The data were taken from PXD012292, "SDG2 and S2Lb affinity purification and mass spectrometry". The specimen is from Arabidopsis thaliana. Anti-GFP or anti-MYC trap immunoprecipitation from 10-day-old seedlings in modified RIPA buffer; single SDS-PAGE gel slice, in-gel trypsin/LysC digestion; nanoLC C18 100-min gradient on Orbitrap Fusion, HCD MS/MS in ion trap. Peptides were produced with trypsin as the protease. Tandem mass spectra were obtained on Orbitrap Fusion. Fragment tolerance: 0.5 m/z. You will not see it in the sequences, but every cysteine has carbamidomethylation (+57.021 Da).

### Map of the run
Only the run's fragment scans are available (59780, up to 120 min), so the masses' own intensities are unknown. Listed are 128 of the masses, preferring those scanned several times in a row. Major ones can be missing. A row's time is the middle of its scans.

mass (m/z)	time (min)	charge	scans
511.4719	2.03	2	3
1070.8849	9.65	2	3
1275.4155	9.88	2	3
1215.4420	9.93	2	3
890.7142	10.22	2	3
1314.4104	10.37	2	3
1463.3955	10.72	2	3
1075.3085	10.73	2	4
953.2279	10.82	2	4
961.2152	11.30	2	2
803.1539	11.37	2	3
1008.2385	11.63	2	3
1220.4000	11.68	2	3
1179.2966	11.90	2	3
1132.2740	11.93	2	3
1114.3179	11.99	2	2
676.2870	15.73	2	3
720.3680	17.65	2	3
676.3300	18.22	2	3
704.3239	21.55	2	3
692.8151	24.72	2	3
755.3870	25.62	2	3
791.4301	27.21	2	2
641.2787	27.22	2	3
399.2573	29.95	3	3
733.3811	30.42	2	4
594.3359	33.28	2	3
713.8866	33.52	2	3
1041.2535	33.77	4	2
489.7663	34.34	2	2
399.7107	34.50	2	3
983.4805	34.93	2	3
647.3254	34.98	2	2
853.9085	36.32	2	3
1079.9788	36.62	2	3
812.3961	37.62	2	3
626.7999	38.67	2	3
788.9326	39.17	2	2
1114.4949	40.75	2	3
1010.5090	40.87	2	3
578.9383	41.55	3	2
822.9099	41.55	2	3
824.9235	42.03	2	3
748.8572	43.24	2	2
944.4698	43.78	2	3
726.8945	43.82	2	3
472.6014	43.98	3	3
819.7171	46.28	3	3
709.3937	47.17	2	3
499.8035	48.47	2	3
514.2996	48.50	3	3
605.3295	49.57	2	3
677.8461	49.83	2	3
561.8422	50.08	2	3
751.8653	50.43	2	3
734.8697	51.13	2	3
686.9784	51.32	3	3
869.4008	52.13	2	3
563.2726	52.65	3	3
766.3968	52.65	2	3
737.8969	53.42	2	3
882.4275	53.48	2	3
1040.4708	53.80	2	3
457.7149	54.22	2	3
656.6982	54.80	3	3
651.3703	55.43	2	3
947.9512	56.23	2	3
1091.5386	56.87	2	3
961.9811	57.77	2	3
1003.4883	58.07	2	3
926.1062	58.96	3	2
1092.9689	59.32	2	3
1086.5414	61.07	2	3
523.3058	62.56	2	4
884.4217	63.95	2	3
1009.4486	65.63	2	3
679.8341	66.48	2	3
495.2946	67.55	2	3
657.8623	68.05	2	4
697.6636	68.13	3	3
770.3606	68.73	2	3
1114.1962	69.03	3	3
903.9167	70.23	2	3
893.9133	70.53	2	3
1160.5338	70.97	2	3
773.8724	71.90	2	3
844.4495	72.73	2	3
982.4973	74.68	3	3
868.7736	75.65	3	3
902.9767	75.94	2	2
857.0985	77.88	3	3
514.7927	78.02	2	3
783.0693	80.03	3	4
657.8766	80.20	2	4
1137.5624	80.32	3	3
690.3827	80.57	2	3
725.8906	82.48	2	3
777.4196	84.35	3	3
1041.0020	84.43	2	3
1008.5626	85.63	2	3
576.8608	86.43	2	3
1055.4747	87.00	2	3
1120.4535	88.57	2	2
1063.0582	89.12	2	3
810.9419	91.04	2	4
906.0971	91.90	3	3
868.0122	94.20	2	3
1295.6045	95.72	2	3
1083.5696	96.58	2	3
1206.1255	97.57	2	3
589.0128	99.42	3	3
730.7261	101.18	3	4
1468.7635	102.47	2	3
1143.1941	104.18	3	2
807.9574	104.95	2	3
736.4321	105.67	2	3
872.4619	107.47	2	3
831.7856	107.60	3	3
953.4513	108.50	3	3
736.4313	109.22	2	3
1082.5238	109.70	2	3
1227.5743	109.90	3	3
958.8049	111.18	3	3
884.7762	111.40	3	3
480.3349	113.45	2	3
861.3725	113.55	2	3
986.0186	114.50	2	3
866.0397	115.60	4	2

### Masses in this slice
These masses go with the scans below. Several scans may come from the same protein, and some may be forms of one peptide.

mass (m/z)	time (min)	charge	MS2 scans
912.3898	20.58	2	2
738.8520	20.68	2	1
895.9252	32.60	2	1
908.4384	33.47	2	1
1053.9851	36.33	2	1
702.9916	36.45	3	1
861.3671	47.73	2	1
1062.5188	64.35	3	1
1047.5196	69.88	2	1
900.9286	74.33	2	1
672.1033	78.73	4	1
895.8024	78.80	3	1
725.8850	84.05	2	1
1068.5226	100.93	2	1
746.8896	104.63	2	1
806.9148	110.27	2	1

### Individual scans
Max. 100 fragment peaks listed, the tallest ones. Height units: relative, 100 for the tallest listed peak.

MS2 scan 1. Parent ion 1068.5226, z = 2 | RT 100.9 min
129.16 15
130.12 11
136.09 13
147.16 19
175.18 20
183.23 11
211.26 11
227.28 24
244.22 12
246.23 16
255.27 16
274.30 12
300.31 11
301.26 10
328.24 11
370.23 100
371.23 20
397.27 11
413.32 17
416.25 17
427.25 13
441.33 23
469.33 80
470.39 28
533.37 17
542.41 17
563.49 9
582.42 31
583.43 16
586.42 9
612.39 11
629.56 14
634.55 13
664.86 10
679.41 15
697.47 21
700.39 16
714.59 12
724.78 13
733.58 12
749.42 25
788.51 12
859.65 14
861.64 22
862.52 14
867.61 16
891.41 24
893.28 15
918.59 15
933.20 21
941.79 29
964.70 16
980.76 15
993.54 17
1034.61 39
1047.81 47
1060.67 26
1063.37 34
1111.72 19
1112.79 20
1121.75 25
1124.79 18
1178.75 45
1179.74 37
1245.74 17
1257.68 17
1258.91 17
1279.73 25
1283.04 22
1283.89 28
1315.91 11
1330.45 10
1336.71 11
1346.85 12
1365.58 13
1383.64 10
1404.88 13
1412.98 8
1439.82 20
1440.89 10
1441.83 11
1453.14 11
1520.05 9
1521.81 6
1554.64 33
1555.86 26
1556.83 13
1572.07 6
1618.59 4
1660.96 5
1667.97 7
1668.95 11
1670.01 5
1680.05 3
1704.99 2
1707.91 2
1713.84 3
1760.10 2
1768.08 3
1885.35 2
Interpreted peaks:
b3: 370.23
b4: 469.33
y12: 1178.75
y10: 1034.61
y12 M+1: 1179.74
y15: 1554.64
b5: 582.42
y18²⁺: 941.79
b4 M+1: 470.39
y11: 1121.75
y7: 749.42
y13: 1279.73
a2: 227.28
a4: 441.33
b6: 697.47
b3 M+1: 371.23
y14: 1439.82
y1: 147.16
y5: 533.37
y2: 246.23
b2: 255.27
b5 M+1: 583.43
y1-H2O: 129.16
b6-H2O: 679.41
y8: 862.52
y6: 634.55
y14 M+1: 1440.89
y16: 1667.97
Best match: [+42.0106]-VLDVIDCTGSGDIDTSTVVK (85%); another sequence or form (15%)

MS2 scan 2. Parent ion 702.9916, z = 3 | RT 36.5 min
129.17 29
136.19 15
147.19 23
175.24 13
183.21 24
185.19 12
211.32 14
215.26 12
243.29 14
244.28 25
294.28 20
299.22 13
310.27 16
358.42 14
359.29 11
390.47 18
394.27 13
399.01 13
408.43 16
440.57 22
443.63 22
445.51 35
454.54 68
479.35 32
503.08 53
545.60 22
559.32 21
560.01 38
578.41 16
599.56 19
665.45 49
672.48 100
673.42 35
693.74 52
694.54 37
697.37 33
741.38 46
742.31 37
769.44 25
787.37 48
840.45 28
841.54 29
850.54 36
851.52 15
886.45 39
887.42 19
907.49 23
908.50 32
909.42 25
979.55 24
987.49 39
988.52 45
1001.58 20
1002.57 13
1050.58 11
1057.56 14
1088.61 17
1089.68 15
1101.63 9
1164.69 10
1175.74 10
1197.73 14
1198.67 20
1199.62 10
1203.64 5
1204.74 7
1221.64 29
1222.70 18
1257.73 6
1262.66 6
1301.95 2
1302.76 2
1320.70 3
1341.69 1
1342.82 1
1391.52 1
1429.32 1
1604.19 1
Interpreted peaks:
y6: 665.45
b11: 787.37
b12: 886.45
y8: 850.54
precursor-H2O³⁺: 697.37
y4: 479.35
a2 or y1-H2O: 129.17
b22-H2O²⁺: 841.54
y13: 1221.64
b11-H2O: 769.44
y9: 979.55
b23²⁺: 907.49
y1: 147.19
b12²⁺: 443.63
y2: 294.28
b12 M+1: 887.42
y13 M+1: 1222.70
y5: 578.41
y3: 408.43
y8 M+1: 851.52
b15: 1057.56
b3-H2O: 299.22
b11²⁺: 394.27
y10: 1050.58
y12: 1164.69
y13-NH3: 1204.74
b17: 1257.73
y13-H2O: 1203.64
y14: 1320.70
Best match: VGCGGGGGGGAVGGGAENASVANFK (99%)

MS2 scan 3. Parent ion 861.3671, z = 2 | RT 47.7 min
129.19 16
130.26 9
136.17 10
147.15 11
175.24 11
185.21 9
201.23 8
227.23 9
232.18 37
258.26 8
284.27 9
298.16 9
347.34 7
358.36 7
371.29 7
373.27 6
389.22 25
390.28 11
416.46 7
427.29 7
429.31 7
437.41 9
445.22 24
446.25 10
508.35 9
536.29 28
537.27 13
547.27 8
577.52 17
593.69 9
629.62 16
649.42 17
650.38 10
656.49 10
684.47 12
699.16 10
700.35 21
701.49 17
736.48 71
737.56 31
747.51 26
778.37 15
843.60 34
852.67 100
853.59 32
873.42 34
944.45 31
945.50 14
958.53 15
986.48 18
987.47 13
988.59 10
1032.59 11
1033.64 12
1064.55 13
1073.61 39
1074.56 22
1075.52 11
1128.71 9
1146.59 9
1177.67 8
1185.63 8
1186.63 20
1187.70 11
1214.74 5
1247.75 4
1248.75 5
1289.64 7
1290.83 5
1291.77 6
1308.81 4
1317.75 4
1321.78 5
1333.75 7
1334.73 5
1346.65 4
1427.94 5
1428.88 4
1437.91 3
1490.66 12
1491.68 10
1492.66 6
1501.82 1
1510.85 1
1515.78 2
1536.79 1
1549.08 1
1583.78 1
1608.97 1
Interpreted peaks:
precursor-H2O²⁺: 852.67
y6: 736.48
y9: 1073.61
y2: 232.18
y7: 873.42
y6 M+1: 737.56
y8: 944.45
b4: 536.29
y12²⁺: 747.51
b3: 389.22
y9 M+1: 1074.56
y10: 1186.63
b8: 986.48
b5: 649.42
b6: 778.37
a8: 958.53
y8 M+1: 945.50
b8 M+1: 987.47
b4 M+1: 537.27
b12: 1490.66
y10 M+1: 1187.70
y1: 175.24
Imm-Y: 136.17
b12 M+1: 1491.68
a4: 508.35
y7²⁺: 437.41
a2: 201.23
y11: 1333.75
b3-H2O: 371.29
y3: 347.34
y11 M+1: 1334.73
Best match: [+42.0106]-ADCFIEAHPEYDGR (85%); another sequence or form (15%)

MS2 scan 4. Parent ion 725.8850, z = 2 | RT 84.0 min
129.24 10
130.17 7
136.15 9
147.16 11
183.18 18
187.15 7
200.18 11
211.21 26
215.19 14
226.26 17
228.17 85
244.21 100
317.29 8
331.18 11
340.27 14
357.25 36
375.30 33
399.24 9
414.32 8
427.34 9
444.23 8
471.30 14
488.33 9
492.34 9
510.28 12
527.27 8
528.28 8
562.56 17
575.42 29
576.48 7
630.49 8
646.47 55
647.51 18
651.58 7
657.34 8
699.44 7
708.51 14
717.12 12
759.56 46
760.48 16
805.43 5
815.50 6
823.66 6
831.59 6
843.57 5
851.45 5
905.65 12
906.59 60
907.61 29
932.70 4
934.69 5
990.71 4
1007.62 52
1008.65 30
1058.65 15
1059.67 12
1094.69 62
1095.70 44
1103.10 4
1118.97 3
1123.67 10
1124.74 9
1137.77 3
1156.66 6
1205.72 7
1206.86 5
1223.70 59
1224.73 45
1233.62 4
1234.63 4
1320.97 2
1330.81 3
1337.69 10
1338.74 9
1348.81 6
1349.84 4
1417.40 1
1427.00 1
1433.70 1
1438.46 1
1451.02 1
Interpreted peaks:
y2: 244.21
b2: 228.17
y10: 1094.69
y8: 906.59
y11: 1223.70
y6: 646.47
y9: 1007.62
y7: 759.56
y11 M+1: 1224.73
y10 M+1: 1095.70
b3: 357.25
y3: 375.30
y9 M+1: 1008.65
y8 M+1: 907.61
y5: 575.42
b2-NH3: 211.21
y6 M+1: 647.51
y2-H2O: 226.26
y7 M+1: 760.48
b10-H2O: 1058.65
b3-NH3: 340.27
y4-NH3: 471.30
b10-H2O M+1: 1059.67
precursor-H2O²⁺: 717.12
a2: 200.18
y1: 147.16
y12: 1337.69
y1-H2O: 129.24
y4: 488.33
y12 M+1: 1338.74
b4-NH3: 427.34
b4: 444.23
b5-NH3: 528.28
b5-H2O: 527.27
y5 M+1: 576.48
y11-H2O: 1205.72
y11-H2O M+1: 1206.86
b7: 805.43
y9-NH3: 990.71
Best match: LNESTFIASLMPK (50%); LNESTFLASLMPK (50%)

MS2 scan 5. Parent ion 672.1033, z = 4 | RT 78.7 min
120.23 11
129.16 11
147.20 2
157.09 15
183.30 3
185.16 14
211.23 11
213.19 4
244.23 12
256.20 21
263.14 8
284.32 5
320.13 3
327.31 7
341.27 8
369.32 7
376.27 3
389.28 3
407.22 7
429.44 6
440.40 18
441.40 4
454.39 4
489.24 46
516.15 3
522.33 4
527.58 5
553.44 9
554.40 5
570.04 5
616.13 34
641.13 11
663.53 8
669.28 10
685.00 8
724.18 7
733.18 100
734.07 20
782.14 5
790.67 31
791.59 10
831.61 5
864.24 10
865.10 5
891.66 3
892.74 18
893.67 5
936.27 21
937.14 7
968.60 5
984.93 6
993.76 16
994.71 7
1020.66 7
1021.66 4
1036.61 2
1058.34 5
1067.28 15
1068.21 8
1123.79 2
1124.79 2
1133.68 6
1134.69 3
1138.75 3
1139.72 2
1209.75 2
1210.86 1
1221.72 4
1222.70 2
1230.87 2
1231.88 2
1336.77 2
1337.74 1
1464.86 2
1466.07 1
Interpreted peaks:
y15²⁺: 733.18
y15³⁺: 489.24
y16²⁺: 790.67
y19²⁺: 936.27
b3: 256.20
b5: 440.40
y18²⁺: 892.74
y20²⁺: 993.76
b2: 157.09
y21²⁺: 1067.28
b4²⁺: 185.16
y2: 244.23
a2 or y1-H2O: 129.16
y13²⁺: 641.13
Imm-F: 120.23
y17²⁺: 864.24
b6: 553.44
a4: 341.27
b4: 369.32
y4: 429.44
y9: 968.60
y8: 831.61
b5 M+1: 441.40
y11: 1138.75
y1: 147.20
y15: 1464.86
y11 M+1: 1139.72
y12: 1209.75
y12 M+1: 1210.86
Best match: GVVIAIFDSGFDPSAAGLHVTSDGKPK (99%)

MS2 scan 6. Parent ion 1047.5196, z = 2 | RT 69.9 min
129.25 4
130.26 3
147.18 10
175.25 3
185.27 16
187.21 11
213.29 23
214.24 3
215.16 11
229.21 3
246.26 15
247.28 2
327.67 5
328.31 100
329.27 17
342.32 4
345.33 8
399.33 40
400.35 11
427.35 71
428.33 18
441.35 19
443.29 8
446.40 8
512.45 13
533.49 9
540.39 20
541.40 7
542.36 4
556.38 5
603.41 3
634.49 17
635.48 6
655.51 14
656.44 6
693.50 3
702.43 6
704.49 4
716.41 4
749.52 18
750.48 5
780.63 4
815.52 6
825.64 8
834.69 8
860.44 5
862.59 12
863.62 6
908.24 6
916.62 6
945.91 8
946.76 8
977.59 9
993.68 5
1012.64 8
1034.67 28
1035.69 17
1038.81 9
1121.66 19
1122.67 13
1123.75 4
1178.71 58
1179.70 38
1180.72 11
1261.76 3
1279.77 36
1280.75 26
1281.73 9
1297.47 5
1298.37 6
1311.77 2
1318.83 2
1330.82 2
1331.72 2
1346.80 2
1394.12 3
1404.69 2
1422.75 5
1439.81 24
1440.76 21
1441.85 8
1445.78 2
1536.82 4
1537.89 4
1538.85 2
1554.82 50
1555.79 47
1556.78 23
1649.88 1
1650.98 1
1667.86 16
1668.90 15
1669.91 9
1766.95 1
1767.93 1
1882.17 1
Against scan 1, this peptide measures about 42.01 Da lighter. The peaks in common include that scan's y8, y10, y11, y12, y13, y14, y15 and y16. Shifted by that mass: that scan's b2 to 213.29, b3 to 328.31, b4 to 427.35, b5 to 540.39, b6 to 655.51.
Interpreted peaks:
b3: 328.31
b4: 427.35
y12: 1178.71
y15: 1554.82
y15 M+1: 1555.79
a4: 399.33
y12 M+1: 1179.70
y13: 1279.77
y10: 1034.67
y13 M+1: 1280.75
y14: 1439.81
b2: 213.29
y14 M+1: 1440.76
b5: 540.39
y11: 1121.66
y7: 749.52
b4 M+1: 428.33
y10 M+1: 1035.69
y6: 634.49
y16: 1667.86
a2: 185.27
y2: 246.26
y16 M+1: 1668.90
b6: 655.51
a5: 512.45
y11 M+1: 1122.67
y8: 862.59
y1: 147.18
y5: 533.49
precursor-H2O²⁺: 1038.81
y9: 977.59
y16²⁺: 834.69
y4: 446.40
y3: 345.33
y16-H2O²⁺: 825.64
b5 M+1: 541.40
b8: 916.62
b7: 815.52
y6 M+1: 635.48
y8 M+1: 863.62
b6 M+1: 656.44
y7 M+1: 750.48
y14-NH3: 1422.75
y15-NH3: 1537.89
y1-H2O: 129.25
y15-H2O: 1536.82
y13-H2O: 1261.76
y2-NH3: 229.21
y15-NH3 M+1: 1538.85
y16-H2O: 1649.88
y17 M+1: 1767.93
y17: 1766.95
Best match: VLDVIDCTGSGDIDTSTVVK (99%)

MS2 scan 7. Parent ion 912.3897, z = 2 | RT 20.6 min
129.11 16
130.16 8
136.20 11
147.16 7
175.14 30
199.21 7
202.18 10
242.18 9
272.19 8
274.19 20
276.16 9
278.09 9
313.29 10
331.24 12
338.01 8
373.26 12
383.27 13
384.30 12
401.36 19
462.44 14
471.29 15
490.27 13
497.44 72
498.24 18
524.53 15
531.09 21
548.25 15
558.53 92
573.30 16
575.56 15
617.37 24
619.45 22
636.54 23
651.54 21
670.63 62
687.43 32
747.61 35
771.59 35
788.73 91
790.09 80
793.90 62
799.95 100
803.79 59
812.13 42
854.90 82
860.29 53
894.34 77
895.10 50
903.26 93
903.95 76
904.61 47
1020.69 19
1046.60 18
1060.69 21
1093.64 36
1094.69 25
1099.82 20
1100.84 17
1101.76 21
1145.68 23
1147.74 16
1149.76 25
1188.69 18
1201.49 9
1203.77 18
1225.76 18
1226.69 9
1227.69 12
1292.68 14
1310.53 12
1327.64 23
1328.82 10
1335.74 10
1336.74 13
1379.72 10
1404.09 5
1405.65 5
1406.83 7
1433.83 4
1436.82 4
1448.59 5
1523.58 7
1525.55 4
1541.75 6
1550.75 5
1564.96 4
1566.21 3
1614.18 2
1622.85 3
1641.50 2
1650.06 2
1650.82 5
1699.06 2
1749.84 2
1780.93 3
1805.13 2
Interpreted peaks:
precursor-H2O²⁺: 903.26
b8: 894.34
y14²⁺: 812.13
y13²⁺: 747.61
y1: 175.14
y5: 619.45
y2: 274.19
y10: 1188.69
b5-H2O: 471.29
b12: 1292.68
b3: 331.24
b3-H2O: 313.29
b2: 202.18
y11: 1335.74
y12: 1406.83
b14: 1550.75
y14: 1622.85
Best match: NSESAFEESHSSEEVR (99%)

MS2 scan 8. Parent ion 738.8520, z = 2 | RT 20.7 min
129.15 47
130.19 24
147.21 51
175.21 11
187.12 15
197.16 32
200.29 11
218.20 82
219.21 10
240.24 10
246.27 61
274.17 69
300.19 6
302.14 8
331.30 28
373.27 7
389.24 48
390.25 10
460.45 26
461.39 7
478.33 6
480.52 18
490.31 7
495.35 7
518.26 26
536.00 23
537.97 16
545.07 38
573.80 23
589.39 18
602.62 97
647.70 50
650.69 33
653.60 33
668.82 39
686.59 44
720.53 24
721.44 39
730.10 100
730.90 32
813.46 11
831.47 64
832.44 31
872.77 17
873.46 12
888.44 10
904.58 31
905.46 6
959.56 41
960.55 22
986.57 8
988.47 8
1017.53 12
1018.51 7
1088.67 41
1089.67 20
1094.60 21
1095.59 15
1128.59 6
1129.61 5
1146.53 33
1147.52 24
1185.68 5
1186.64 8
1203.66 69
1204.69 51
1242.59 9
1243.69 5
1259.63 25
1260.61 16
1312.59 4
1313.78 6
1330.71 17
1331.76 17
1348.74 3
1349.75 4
Interpreted peaks:
precursor-H2O²⁺: 730.10
y10²⁺: 602.62
y2: 218.20
b2: 274.17
y10: 1203.66
y7: 831.47
a2: 246.27
y1: 147.21
y10 M+1: 1204.69
b3: 389.24
y1-H2O: 129.15
y9: 1088.67
y8: 959.56
y9²⁺: 545.07
b9: 1146.53
y7 M+1: 832.44
y3: 331.30
b4: 518.26
y4: 460.45
b10: 1259.63
b9 M+1: 1147.52
y9-H2O²⁺: 536.00
b9²⁺: 573.80
y8 M+1: 960.55
y9 M+1: 1089.67
y5: 589.39
y8²⁺: 480.52
b11 M+1: 1331.76
b11: 1330.71
b10 M+1: 1260.61
b8: 1017.53
y7-H2O: 813.46
y2-H2O: 200.29
b7: 888.44
b3 M+1: 390.25
b10-NH3: 1242.59
y10-NH3: 1186.64
y4 M+1: 461.39
b8 M+1: 1018.51
a4: 490.31
b9-H2O: 1128.59
y10-H2O: 1185.68
b10-NH3 M+1: 1243.69
b11-H2O: 1312.59
Best match: SWDEKNQEEIAK (99%)

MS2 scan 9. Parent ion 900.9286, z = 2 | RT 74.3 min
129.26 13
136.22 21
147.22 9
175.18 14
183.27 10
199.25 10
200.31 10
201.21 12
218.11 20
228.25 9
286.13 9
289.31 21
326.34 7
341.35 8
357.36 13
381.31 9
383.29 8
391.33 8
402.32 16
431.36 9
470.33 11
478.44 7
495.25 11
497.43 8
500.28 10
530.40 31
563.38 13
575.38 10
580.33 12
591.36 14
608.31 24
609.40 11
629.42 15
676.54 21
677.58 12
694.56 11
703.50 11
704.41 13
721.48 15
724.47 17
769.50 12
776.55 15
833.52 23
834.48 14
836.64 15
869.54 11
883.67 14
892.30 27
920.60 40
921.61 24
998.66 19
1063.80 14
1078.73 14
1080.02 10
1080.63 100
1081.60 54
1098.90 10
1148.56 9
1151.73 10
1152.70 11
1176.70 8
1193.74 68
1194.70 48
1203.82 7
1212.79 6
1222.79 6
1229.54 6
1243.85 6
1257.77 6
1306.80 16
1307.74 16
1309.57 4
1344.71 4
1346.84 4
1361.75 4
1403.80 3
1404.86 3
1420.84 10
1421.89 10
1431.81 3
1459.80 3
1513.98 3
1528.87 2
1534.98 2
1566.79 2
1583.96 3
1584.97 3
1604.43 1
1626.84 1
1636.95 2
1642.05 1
Interpreted peaks:
y9: 1080.63
y10: 1193.74
y9 M+1: 1081.60
y10 M+1: 1194.70
y8: 920.60
y4: 530.40
precursor-H2O²⁺: 892.30
y8 M+1: 921.61
b5: 608.31
y7: 833.52
y2: 289.31
Imm-Y: 136.22
b2: 218.11
y11: 1306.80
y11 M+1: 1307.74
y3: 402.32
b6: 721.48
y5: 629.42
y6: 776.55
y7 M+1: 834.48
y1: 175.18
b5-NH3: 591.36
b6-NH3: 704.41
a5: 580.33
b4: 495.25
b6-H2O: 703.50
b5 M+1: 609.40
y12 M+1: 1421.89
y12: 1420.84
b3: 381.31
y10-NH3: 1176.70
y12-NH3 M+1: 1404.86
y12-NH3: 1403.80
y13: 1583.96
y13 M+1: 1584.97
y13-NH3: 1566.79
b14: 1626.84
Best match: GCYNLLCSGFVQINR (99%)

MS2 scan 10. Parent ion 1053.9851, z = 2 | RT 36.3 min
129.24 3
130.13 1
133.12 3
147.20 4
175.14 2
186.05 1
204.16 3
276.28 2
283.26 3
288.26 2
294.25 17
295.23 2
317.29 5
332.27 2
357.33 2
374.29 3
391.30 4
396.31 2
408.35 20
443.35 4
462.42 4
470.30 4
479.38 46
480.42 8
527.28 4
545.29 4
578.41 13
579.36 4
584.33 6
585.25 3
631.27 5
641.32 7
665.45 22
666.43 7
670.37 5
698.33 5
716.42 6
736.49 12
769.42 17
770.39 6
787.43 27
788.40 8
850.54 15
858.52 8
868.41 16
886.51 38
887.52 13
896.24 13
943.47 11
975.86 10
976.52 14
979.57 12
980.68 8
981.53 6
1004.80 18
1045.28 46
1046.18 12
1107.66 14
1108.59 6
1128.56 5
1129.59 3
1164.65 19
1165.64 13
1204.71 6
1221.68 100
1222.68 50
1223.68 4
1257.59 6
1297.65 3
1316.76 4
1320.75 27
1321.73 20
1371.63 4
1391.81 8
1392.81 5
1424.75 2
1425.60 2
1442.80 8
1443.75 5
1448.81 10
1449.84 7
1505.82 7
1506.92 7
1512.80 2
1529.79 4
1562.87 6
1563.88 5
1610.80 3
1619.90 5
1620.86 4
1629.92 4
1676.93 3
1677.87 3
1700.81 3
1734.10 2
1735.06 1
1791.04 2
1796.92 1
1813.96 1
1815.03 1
Same neutral mass as scan 2, at another charge and at about the same time. Recurring here: that scan's y4, y5, y6, y8, y9, y12, y13 and y14.
Interpreted peaks:
y13: 1221.68
y13 M+1: 1222.68
y4: 479.38
precursor-H2O²⁺: 1045.28
b12: 886.51
b11: 787.43
y14: 1320.75
y6: 665.45
y14 M+1: 1321.73
y3: 408.35
y12: 1164.65
y24²⁺: 1004.80
y2: 294.25
b11-H2O: 769.42
b12-H2O: 868.41
y8: 850.54
y11: 1107.66
y22²⁺: 896.24
b12 M+1: 887.52
y5: 578.41
y12 M+1: 1165.64
y9: 979.57
y7: 736.49
b13: 943.47
y16: 1448.81
y23²⁺: 975.86
y4 M+1: 480.42
y15: 1391.81
y9 M+1: 980.68
b11 M+1: 788.40
b19: 1442.80
y17 M+1: 1506.92
b9-H2O: 641.32
y16 M+1: 1449.84
y17: 1505.82
y6 M+1: 666.43
b17: 1257.59
y11 M+1: 1108.59
y13-NH3: 1204.71
b8-H2O: 584.33
b10: 716.42
y18: 1562.87
a9: 631.27
y18 M+1: 1563.88
b16: 1128.56
y19: 1619.90
b3: 317.29
b10-H2O: 698.33
y15 M+1: 1392.81
b19 M+1: 1443.75
y5 M+1: 579.36
b7: 545.29
b7-H2O: 527.28
y19 M+1: 1620.86
b18: 1371.63
y1: 147.20
y3-NH3: 391.30
b20: 1529.79
b6-H2O: 470.30
b4: 374.29
b21-H2O: 1610.80
y20: 1676.93
b16 M+1: 1129.59
y20 M+1: 1677.87
b20-NH3: 1512.80
y2-H2O: 276.28
b19-H2O: 1424.75
b23-NH3: 1796.92
b23 M+1: 1815.03
b23: 1813.96
Best match: VGCGGGGGGGAVGGGAENASVANFK (99%)

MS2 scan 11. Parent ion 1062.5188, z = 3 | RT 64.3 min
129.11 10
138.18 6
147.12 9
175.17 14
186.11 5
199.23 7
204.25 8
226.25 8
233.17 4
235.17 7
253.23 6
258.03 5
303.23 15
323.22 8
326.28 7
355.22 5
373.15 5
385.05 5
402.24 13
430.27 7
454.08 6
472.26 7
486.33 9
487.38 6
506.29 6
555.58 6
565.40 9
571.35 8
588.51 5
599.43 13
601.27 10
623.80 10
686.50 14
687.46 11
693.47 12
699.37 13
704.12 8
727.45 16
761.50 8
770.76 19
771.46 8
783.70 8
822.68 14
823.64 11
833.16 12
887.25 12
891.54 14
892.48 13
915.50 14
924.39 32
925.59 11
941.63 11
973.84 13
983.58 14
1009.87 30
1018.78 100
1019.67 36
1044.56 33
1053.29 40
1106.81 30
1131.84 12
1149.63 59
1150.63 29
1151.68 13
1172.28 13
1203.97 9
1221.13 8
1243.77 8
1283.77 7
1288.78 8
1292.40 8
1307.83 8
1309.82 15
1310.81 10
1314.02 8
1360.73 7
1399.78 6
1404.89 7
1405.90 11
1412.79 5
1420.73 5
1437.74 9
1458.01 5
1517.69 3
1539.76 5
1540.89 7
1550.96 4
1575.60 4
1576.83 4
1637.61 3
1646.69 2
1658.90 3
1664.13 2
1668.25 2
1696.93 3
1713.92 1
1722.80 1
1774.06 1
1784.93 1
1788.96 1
Interpreted peaks:
y17²⁺: 1018.78
b10: 1149.63
b8: 924.39
y17-H2O²⁺ or y17-NH3²⁺: 1009.87
b10 M+1: 1150.63
b13-H2O²⁺: 727.45
y2: 303.23
y11: 1309.82
y1: 175.17
y7: 892.48
y3: 402.24
b6: 699.37
y5: 693.47
b11²⁺: 623.80
y12: 1437.74
y4: 565.40
b5: 571.35
y21²⁺: 1243.77
y22²⁺: 1307.83
b2: 199.23
y14: 1713.92
Best match: TPFPQQPQPQPPQYLQSQSDAQQYVQR as its M+1 isotope (85%); another sequence or form (15%)

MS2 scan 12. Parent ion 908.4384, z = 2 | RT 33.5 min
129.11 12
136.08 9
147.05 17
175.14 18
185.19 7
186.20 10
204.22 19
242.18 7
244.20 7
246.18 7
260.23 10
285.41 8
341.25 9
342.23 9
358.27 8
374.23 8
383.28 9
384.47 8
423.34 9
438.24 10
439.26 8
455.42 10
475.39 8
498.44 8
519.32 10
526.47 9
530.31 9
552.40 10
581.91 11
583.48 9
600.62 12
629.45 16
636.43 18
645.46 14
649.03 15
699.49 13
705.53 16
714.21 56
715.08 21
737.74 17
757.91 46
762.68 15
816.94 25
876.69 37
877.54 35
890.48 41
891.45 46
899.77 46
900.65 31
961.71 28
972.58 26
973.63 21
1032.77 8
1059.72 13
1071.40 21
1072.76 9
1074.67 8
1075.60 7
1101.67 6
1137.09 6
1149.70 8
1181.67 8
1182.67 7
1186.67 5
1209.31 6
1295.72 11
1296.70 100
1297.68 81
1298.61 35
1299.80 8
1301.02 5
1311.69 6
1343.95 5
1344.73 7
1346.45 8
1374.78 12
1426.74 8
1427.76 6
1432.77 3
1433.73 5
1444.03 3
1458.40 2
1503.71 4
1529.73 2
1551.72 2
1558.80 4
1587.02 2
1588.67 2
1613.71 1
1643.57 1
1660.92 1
Interpreted peaks:
precursor-H2O²⁺: 899.77
b6: 636.43
y1: 147.05
y1-H2O: 129.11
y10-H2O²⁺: 581.91
y11: 1295.72
y4: 519.32
y2: 260.23
a3: 285.41
b2: 185.19
y2-H2O: 242.18
y13: 1503.71
y12: 1432.77
y14-H2O: 1613.71
Best match: AIQAHDLQTGM[+15.9949]DVCIK (95%)

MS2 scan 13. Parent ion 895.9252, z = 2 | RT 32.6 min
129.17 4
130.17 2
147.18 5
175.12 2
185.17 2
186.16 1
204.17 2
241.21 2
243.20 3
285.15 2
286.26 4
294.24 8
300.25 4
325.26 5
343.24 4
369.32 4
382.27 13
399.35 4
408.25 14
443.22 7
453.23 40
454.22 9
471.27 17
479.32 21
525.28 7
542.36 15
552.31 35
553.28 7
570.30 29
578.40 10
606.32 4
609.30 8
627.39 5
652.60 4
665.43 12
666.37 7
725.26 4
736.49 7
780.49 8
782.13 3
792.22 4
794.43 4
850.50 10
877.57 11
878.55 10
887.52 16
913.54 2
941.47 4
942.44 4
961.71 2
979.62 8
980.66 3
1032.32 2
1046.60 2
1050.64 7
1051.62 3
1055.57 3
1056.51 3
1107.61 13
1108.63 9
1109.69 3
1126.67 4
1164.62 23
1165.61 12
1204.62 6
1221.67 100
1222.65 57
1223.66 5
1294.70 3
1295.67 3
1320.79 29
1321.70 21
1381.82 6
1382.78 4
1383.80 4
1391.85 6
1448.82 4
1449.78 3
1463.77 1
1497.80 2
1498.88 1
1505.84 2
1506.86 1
Compared with scan 2, this peptide measures about 316.12 Da lighter. Recurring here: that scan's y5, y6, y8, y9, y10, y12, y13 and y14. Shifted by that mass: scan 2's b11 to 471.27 (b8 here), b12 to 570.30 (b9 here), b17 to 941.47 (b14 here).
Interpreted peaks:
y13: 1221.67
y13 M+1: 1222.65
b8-H2O: 453.23
b9-H2O: 552.31
y14: 1320.79
b9: 570.30
y12: 1164.62
y4: 479.32
y14 M+1: 1321.70
b8: 471.27
a9: 542.36
y3: 408.25
b7-H2O: 382.27
y11: 1107.61
y6: 665.43
y12 M+1: 1165.61
y8: 850.50
y5: 578.40
b8-H2O M+1: 454.22
y11 M+1: 1108.63
y2: 294.24
y9: 979.62
b10-H2O: 609.30
y7: 736.49
a8: 443.22
y10: 1050.64
y13-NH3: 1204.62
y15: 1391.85
y1: 147.18
b10: 627.39
b6-H2O: 325.26
b19: 1383.80
b14: 941.47
y1-H2O: 129.17
y16: 1448.82
b6: 343.24
b5: 286.26
b13-H2O: 794.43
b16: 1126.67
y10 M+1: 1051.62
y18²⁺: 782.13
b18-H2O: 1294.70
b15: 1055.57
y9 M+1: 980.66
y16 M+1: 1449.78
a14: 913.54
y17: 1505.84
b20: 1497.80
y17 M+1: 1506.86
b20 M+1: 1498.88
Best match: GGGGGGGAVGGGAENASVANFK (99%)

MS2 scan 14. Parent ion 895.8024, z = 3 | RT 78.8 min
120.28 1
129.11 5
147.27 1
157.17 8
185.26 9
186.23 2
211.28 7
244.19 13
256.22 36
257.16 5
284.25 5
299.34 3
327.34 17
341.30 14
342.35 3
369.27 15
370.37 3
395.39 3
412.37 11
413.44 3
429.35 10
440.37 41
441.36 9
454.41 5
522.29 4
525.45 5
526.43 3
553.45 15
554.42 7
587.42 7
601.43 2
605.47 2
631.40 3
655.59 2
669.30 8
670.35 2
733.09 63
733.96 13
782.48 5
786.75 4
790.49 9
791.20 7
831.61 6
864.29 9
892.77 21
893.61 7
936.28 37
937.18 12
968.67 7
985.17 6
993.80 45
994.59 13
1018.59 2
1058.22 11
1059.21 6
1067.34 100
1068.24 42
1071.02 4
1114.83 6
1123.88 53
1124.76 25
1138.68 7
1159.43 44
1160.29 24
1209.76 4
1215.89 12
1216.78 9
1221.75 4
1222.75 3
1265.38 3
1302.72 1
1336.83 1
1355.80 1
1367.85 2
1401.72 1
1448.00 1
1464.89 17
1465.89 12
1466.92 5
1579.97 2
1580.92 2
The same neutral mass as scan 5, in a different charge state and at about the same time. Shared peaks include that scan's y15, y15²⁺, y16²⁺, y17²⁺, y18²⁺, y19²⁺, y20²⁺ and y21²⁺.
Interpreted peaks:
y21²⁺: 1067.34
y15²⁺: 733.09
y22²⁺: 1123.88
y20²⁺: 993.80
y23²⁺: 1159.43
b5: 440.37
y19²⁺: 936.28
b3: 256.22
y18²⁺: 892.77
y15: 1464.89
b6: 553.45
b4: 369.27
a4: 341.30
y2: 244.19
y15 M+1: 1465.89
y24²⁺: 1215.89
a5 or y4-NH3: 412.37
y21-H2O²⁺: 1058.22
y4: 429.35
y16²⁺: 790.49
b5 M+1: 441.36
y17²⁺: 864.29
b4²⁺: 185.26
b2: 157.17
y11: 1138.68
b6 M+1: 554.42
y8: 831.61
a6: 525.45
y12: 1209.76
b4 M+1: 370.37
y25²⁺: 1265.38
y6: 631.40
y12²⁺: 605.47
y16 M+1: 1580.92
y16: 1579.97
y14: 1367.85
Best match: GVVIAIFDSGFDPSAAGLHVTSDGKPK (99%)

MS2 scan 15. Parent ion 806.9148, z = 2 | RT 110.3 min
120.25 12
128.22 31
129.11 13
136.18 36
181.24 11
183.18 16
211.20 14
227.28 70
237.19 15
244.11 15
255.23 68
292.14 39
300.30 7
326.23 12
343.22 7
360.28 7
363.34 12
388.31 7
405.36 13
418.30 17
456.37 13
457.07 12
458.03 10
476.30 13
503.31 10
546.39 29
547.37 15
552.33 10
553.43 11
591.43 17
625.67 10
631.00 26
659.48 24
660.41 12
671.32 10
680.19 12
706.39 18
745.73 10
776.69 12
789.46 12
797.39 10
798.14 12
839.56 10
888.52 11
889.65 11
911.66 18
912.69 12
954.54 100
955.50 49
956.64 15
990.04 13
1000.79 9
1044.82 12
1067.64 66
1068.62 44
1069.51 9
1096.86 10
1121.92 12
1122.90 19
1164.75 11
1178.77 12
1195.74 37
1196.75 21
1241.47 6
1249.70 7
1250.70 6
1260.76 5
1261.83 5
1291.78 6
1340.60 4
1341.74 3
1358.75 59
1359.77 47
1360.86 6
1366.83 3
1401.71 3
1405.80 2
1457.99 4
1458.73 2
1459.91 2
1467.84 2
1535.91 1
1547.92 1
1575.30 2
Interpreted peaks:
y8: 954.54
a2: 227.28
b2: 255.23
y9: 1067.64
y11: 1358.75
y8 M+1: 955.50
y11 M+1: 1359.77
y9 M+1: 1068.62
y10: 1195.74
Imm-Y: 136.18
a1: 128.22
b4: 546.39
b5: 659.48
y10 M+1: 1196.75
y6: 706.39
y5: 591.43
b3: 418.30
b2-H2O: 237.19
y4: 476.30
Imm-F: 120.25
b6-NH3 or y7-H2O: 789.46
precursor-H2O²⁺: 798.14
y3: 363.34
b5 M+1: 660.41
y11²⁺: 680.19
b7-H2O: 889.65
b10: 1250.70
y12: 1457.99
y11-H2O: 1340.60
Best match: [+42.0106]-LVYQLFTDDLTSR (85%); another sequence or form (15%)

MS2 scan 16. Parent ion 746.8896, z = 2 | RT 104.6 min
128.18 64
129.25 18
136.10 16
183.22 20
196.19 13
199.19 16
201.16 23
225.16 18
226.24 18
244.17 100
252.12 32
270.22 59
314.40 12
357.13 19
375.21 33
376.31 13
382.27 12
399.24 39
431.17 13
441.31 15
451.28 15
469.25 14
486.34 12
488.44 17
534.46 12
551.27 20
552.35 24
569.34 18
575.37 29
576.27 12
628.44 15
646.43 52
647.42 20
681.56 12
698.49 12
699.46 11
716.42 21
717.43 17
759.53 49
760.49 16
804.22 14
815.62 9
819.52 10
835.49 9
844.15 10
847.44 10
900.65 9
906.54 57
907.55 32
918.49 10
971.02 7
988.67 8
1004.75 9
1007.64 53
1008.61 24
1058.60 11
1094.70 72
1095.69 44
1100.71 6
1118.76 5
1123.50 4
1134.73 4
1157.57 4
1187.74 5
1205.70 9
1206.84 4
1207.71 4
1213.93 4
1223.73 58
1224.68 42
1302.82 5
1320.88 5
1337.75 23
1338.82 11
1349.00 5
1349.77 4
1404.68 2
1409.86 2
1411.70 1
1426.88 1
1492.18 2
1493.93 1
Interpreted peaks:
y2: 244.17
y10: 1094.70
a1: 128.18
b2: 270.22
y11: 1223.73
y8: 906.54
y9: 1007.64
y6: 646.43
y7: 759.53
y10 M+1: 1095.69
y11 M+1: 1224.68
b3: 399.24
y3: 375.21
y8 M+1: 907.55
b2-H2O: 252.12
y5: 575.37
y9 M+1: 1008.61
y12: 1337.75
b6-H2O: 716.42
y6 M+1: 647.42
y2-H2O: 226.24
b5-H2O: 569.34
y4: 488.44
y7 M+1: 760.49
y6-H2O: 628.44
b4-NH3: 469.25
b4: 486.34
b3-NH3: 382.27
y5 M+1: 576.27
y12 M+1: 1338.82
a7: 819.52
b8: 918.49
b7: 847.44
y11-H2O: 1205.70
b9-NH3: 988.67
b10-H2O: 1100.71
b10: 1118.76
y11-H2O M+1: 1206.84
Best match: [+42.0106]-LNESTFIASLMPK (40%); [+42.0106]-LNESTFLASLMPK (40%); another sequence or form (20%)

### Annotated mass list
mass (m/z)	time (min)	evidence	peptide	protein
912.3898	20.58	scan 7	NSESAFEESHSSEEVR	GBF-interacting protein 1 N-terminal domain-containing protein (Q9LVK1)
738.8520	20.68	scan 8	SWDEKNQEEIAK	TPP2
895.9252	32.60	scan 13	GGGGGGGAVGGGAENASVANFK	TPP2
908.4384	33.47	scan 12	AIQAHDLQTGM[+15.9949]DVCIK	Protein kinase domain-containing protein (A0A654EQ67)
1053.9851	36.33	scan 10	VGCGGGGGGGAVGGGAENASVANFK	TPP2
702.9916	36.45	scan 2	VGCGGGGGGGAVGGGAENASVANFK	TPP2
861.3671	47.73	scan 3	[+42.0106]-ADCFIEAHPEYDGR	TPP2
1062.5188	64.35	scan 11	TPFPQQPQPQPPQYLQSQSDAQQYVQR as its M+1 isotope	RH6
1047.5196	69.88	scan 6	VLDVIDCTGSGDIDTSTVVK	TPP2
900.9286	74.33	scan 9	GCYNLLCSGFVQINR	AT2G44210 protein (B9DGK6)
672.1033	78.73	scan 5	GVVIAIFDSGFDPSAAGLHVTSDGKPK	TPP2
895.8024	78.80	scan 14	GVVIAIFDSGFDPSAAGLHVTSDGKPK	TPP2
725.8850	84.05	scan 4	LNESTFIASLMPK (I or L uncertain)	TPP2
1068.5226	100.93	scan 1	[+42.0106]-VLDVIDCTGSGDIDTSTVVK	TPP2
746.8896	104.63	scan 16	[+42.0106]-LNESTFIASLMPK (I or L uncertain)	TPP2
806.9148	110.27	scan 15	[+42.0106]-LVYQLFTDDLTSR	TPP2

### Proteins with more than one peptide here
- Scans 1, 2, 3, 4, 5, 6, 8, 10, 13, 14, 15 and 16: 8 peptides of Tripeptidyl-peptidase 2 (TPP2, F4JVN6). These scans cover residues 82-119, 124-184, 218-230 and 238-249 of its 1380 residues.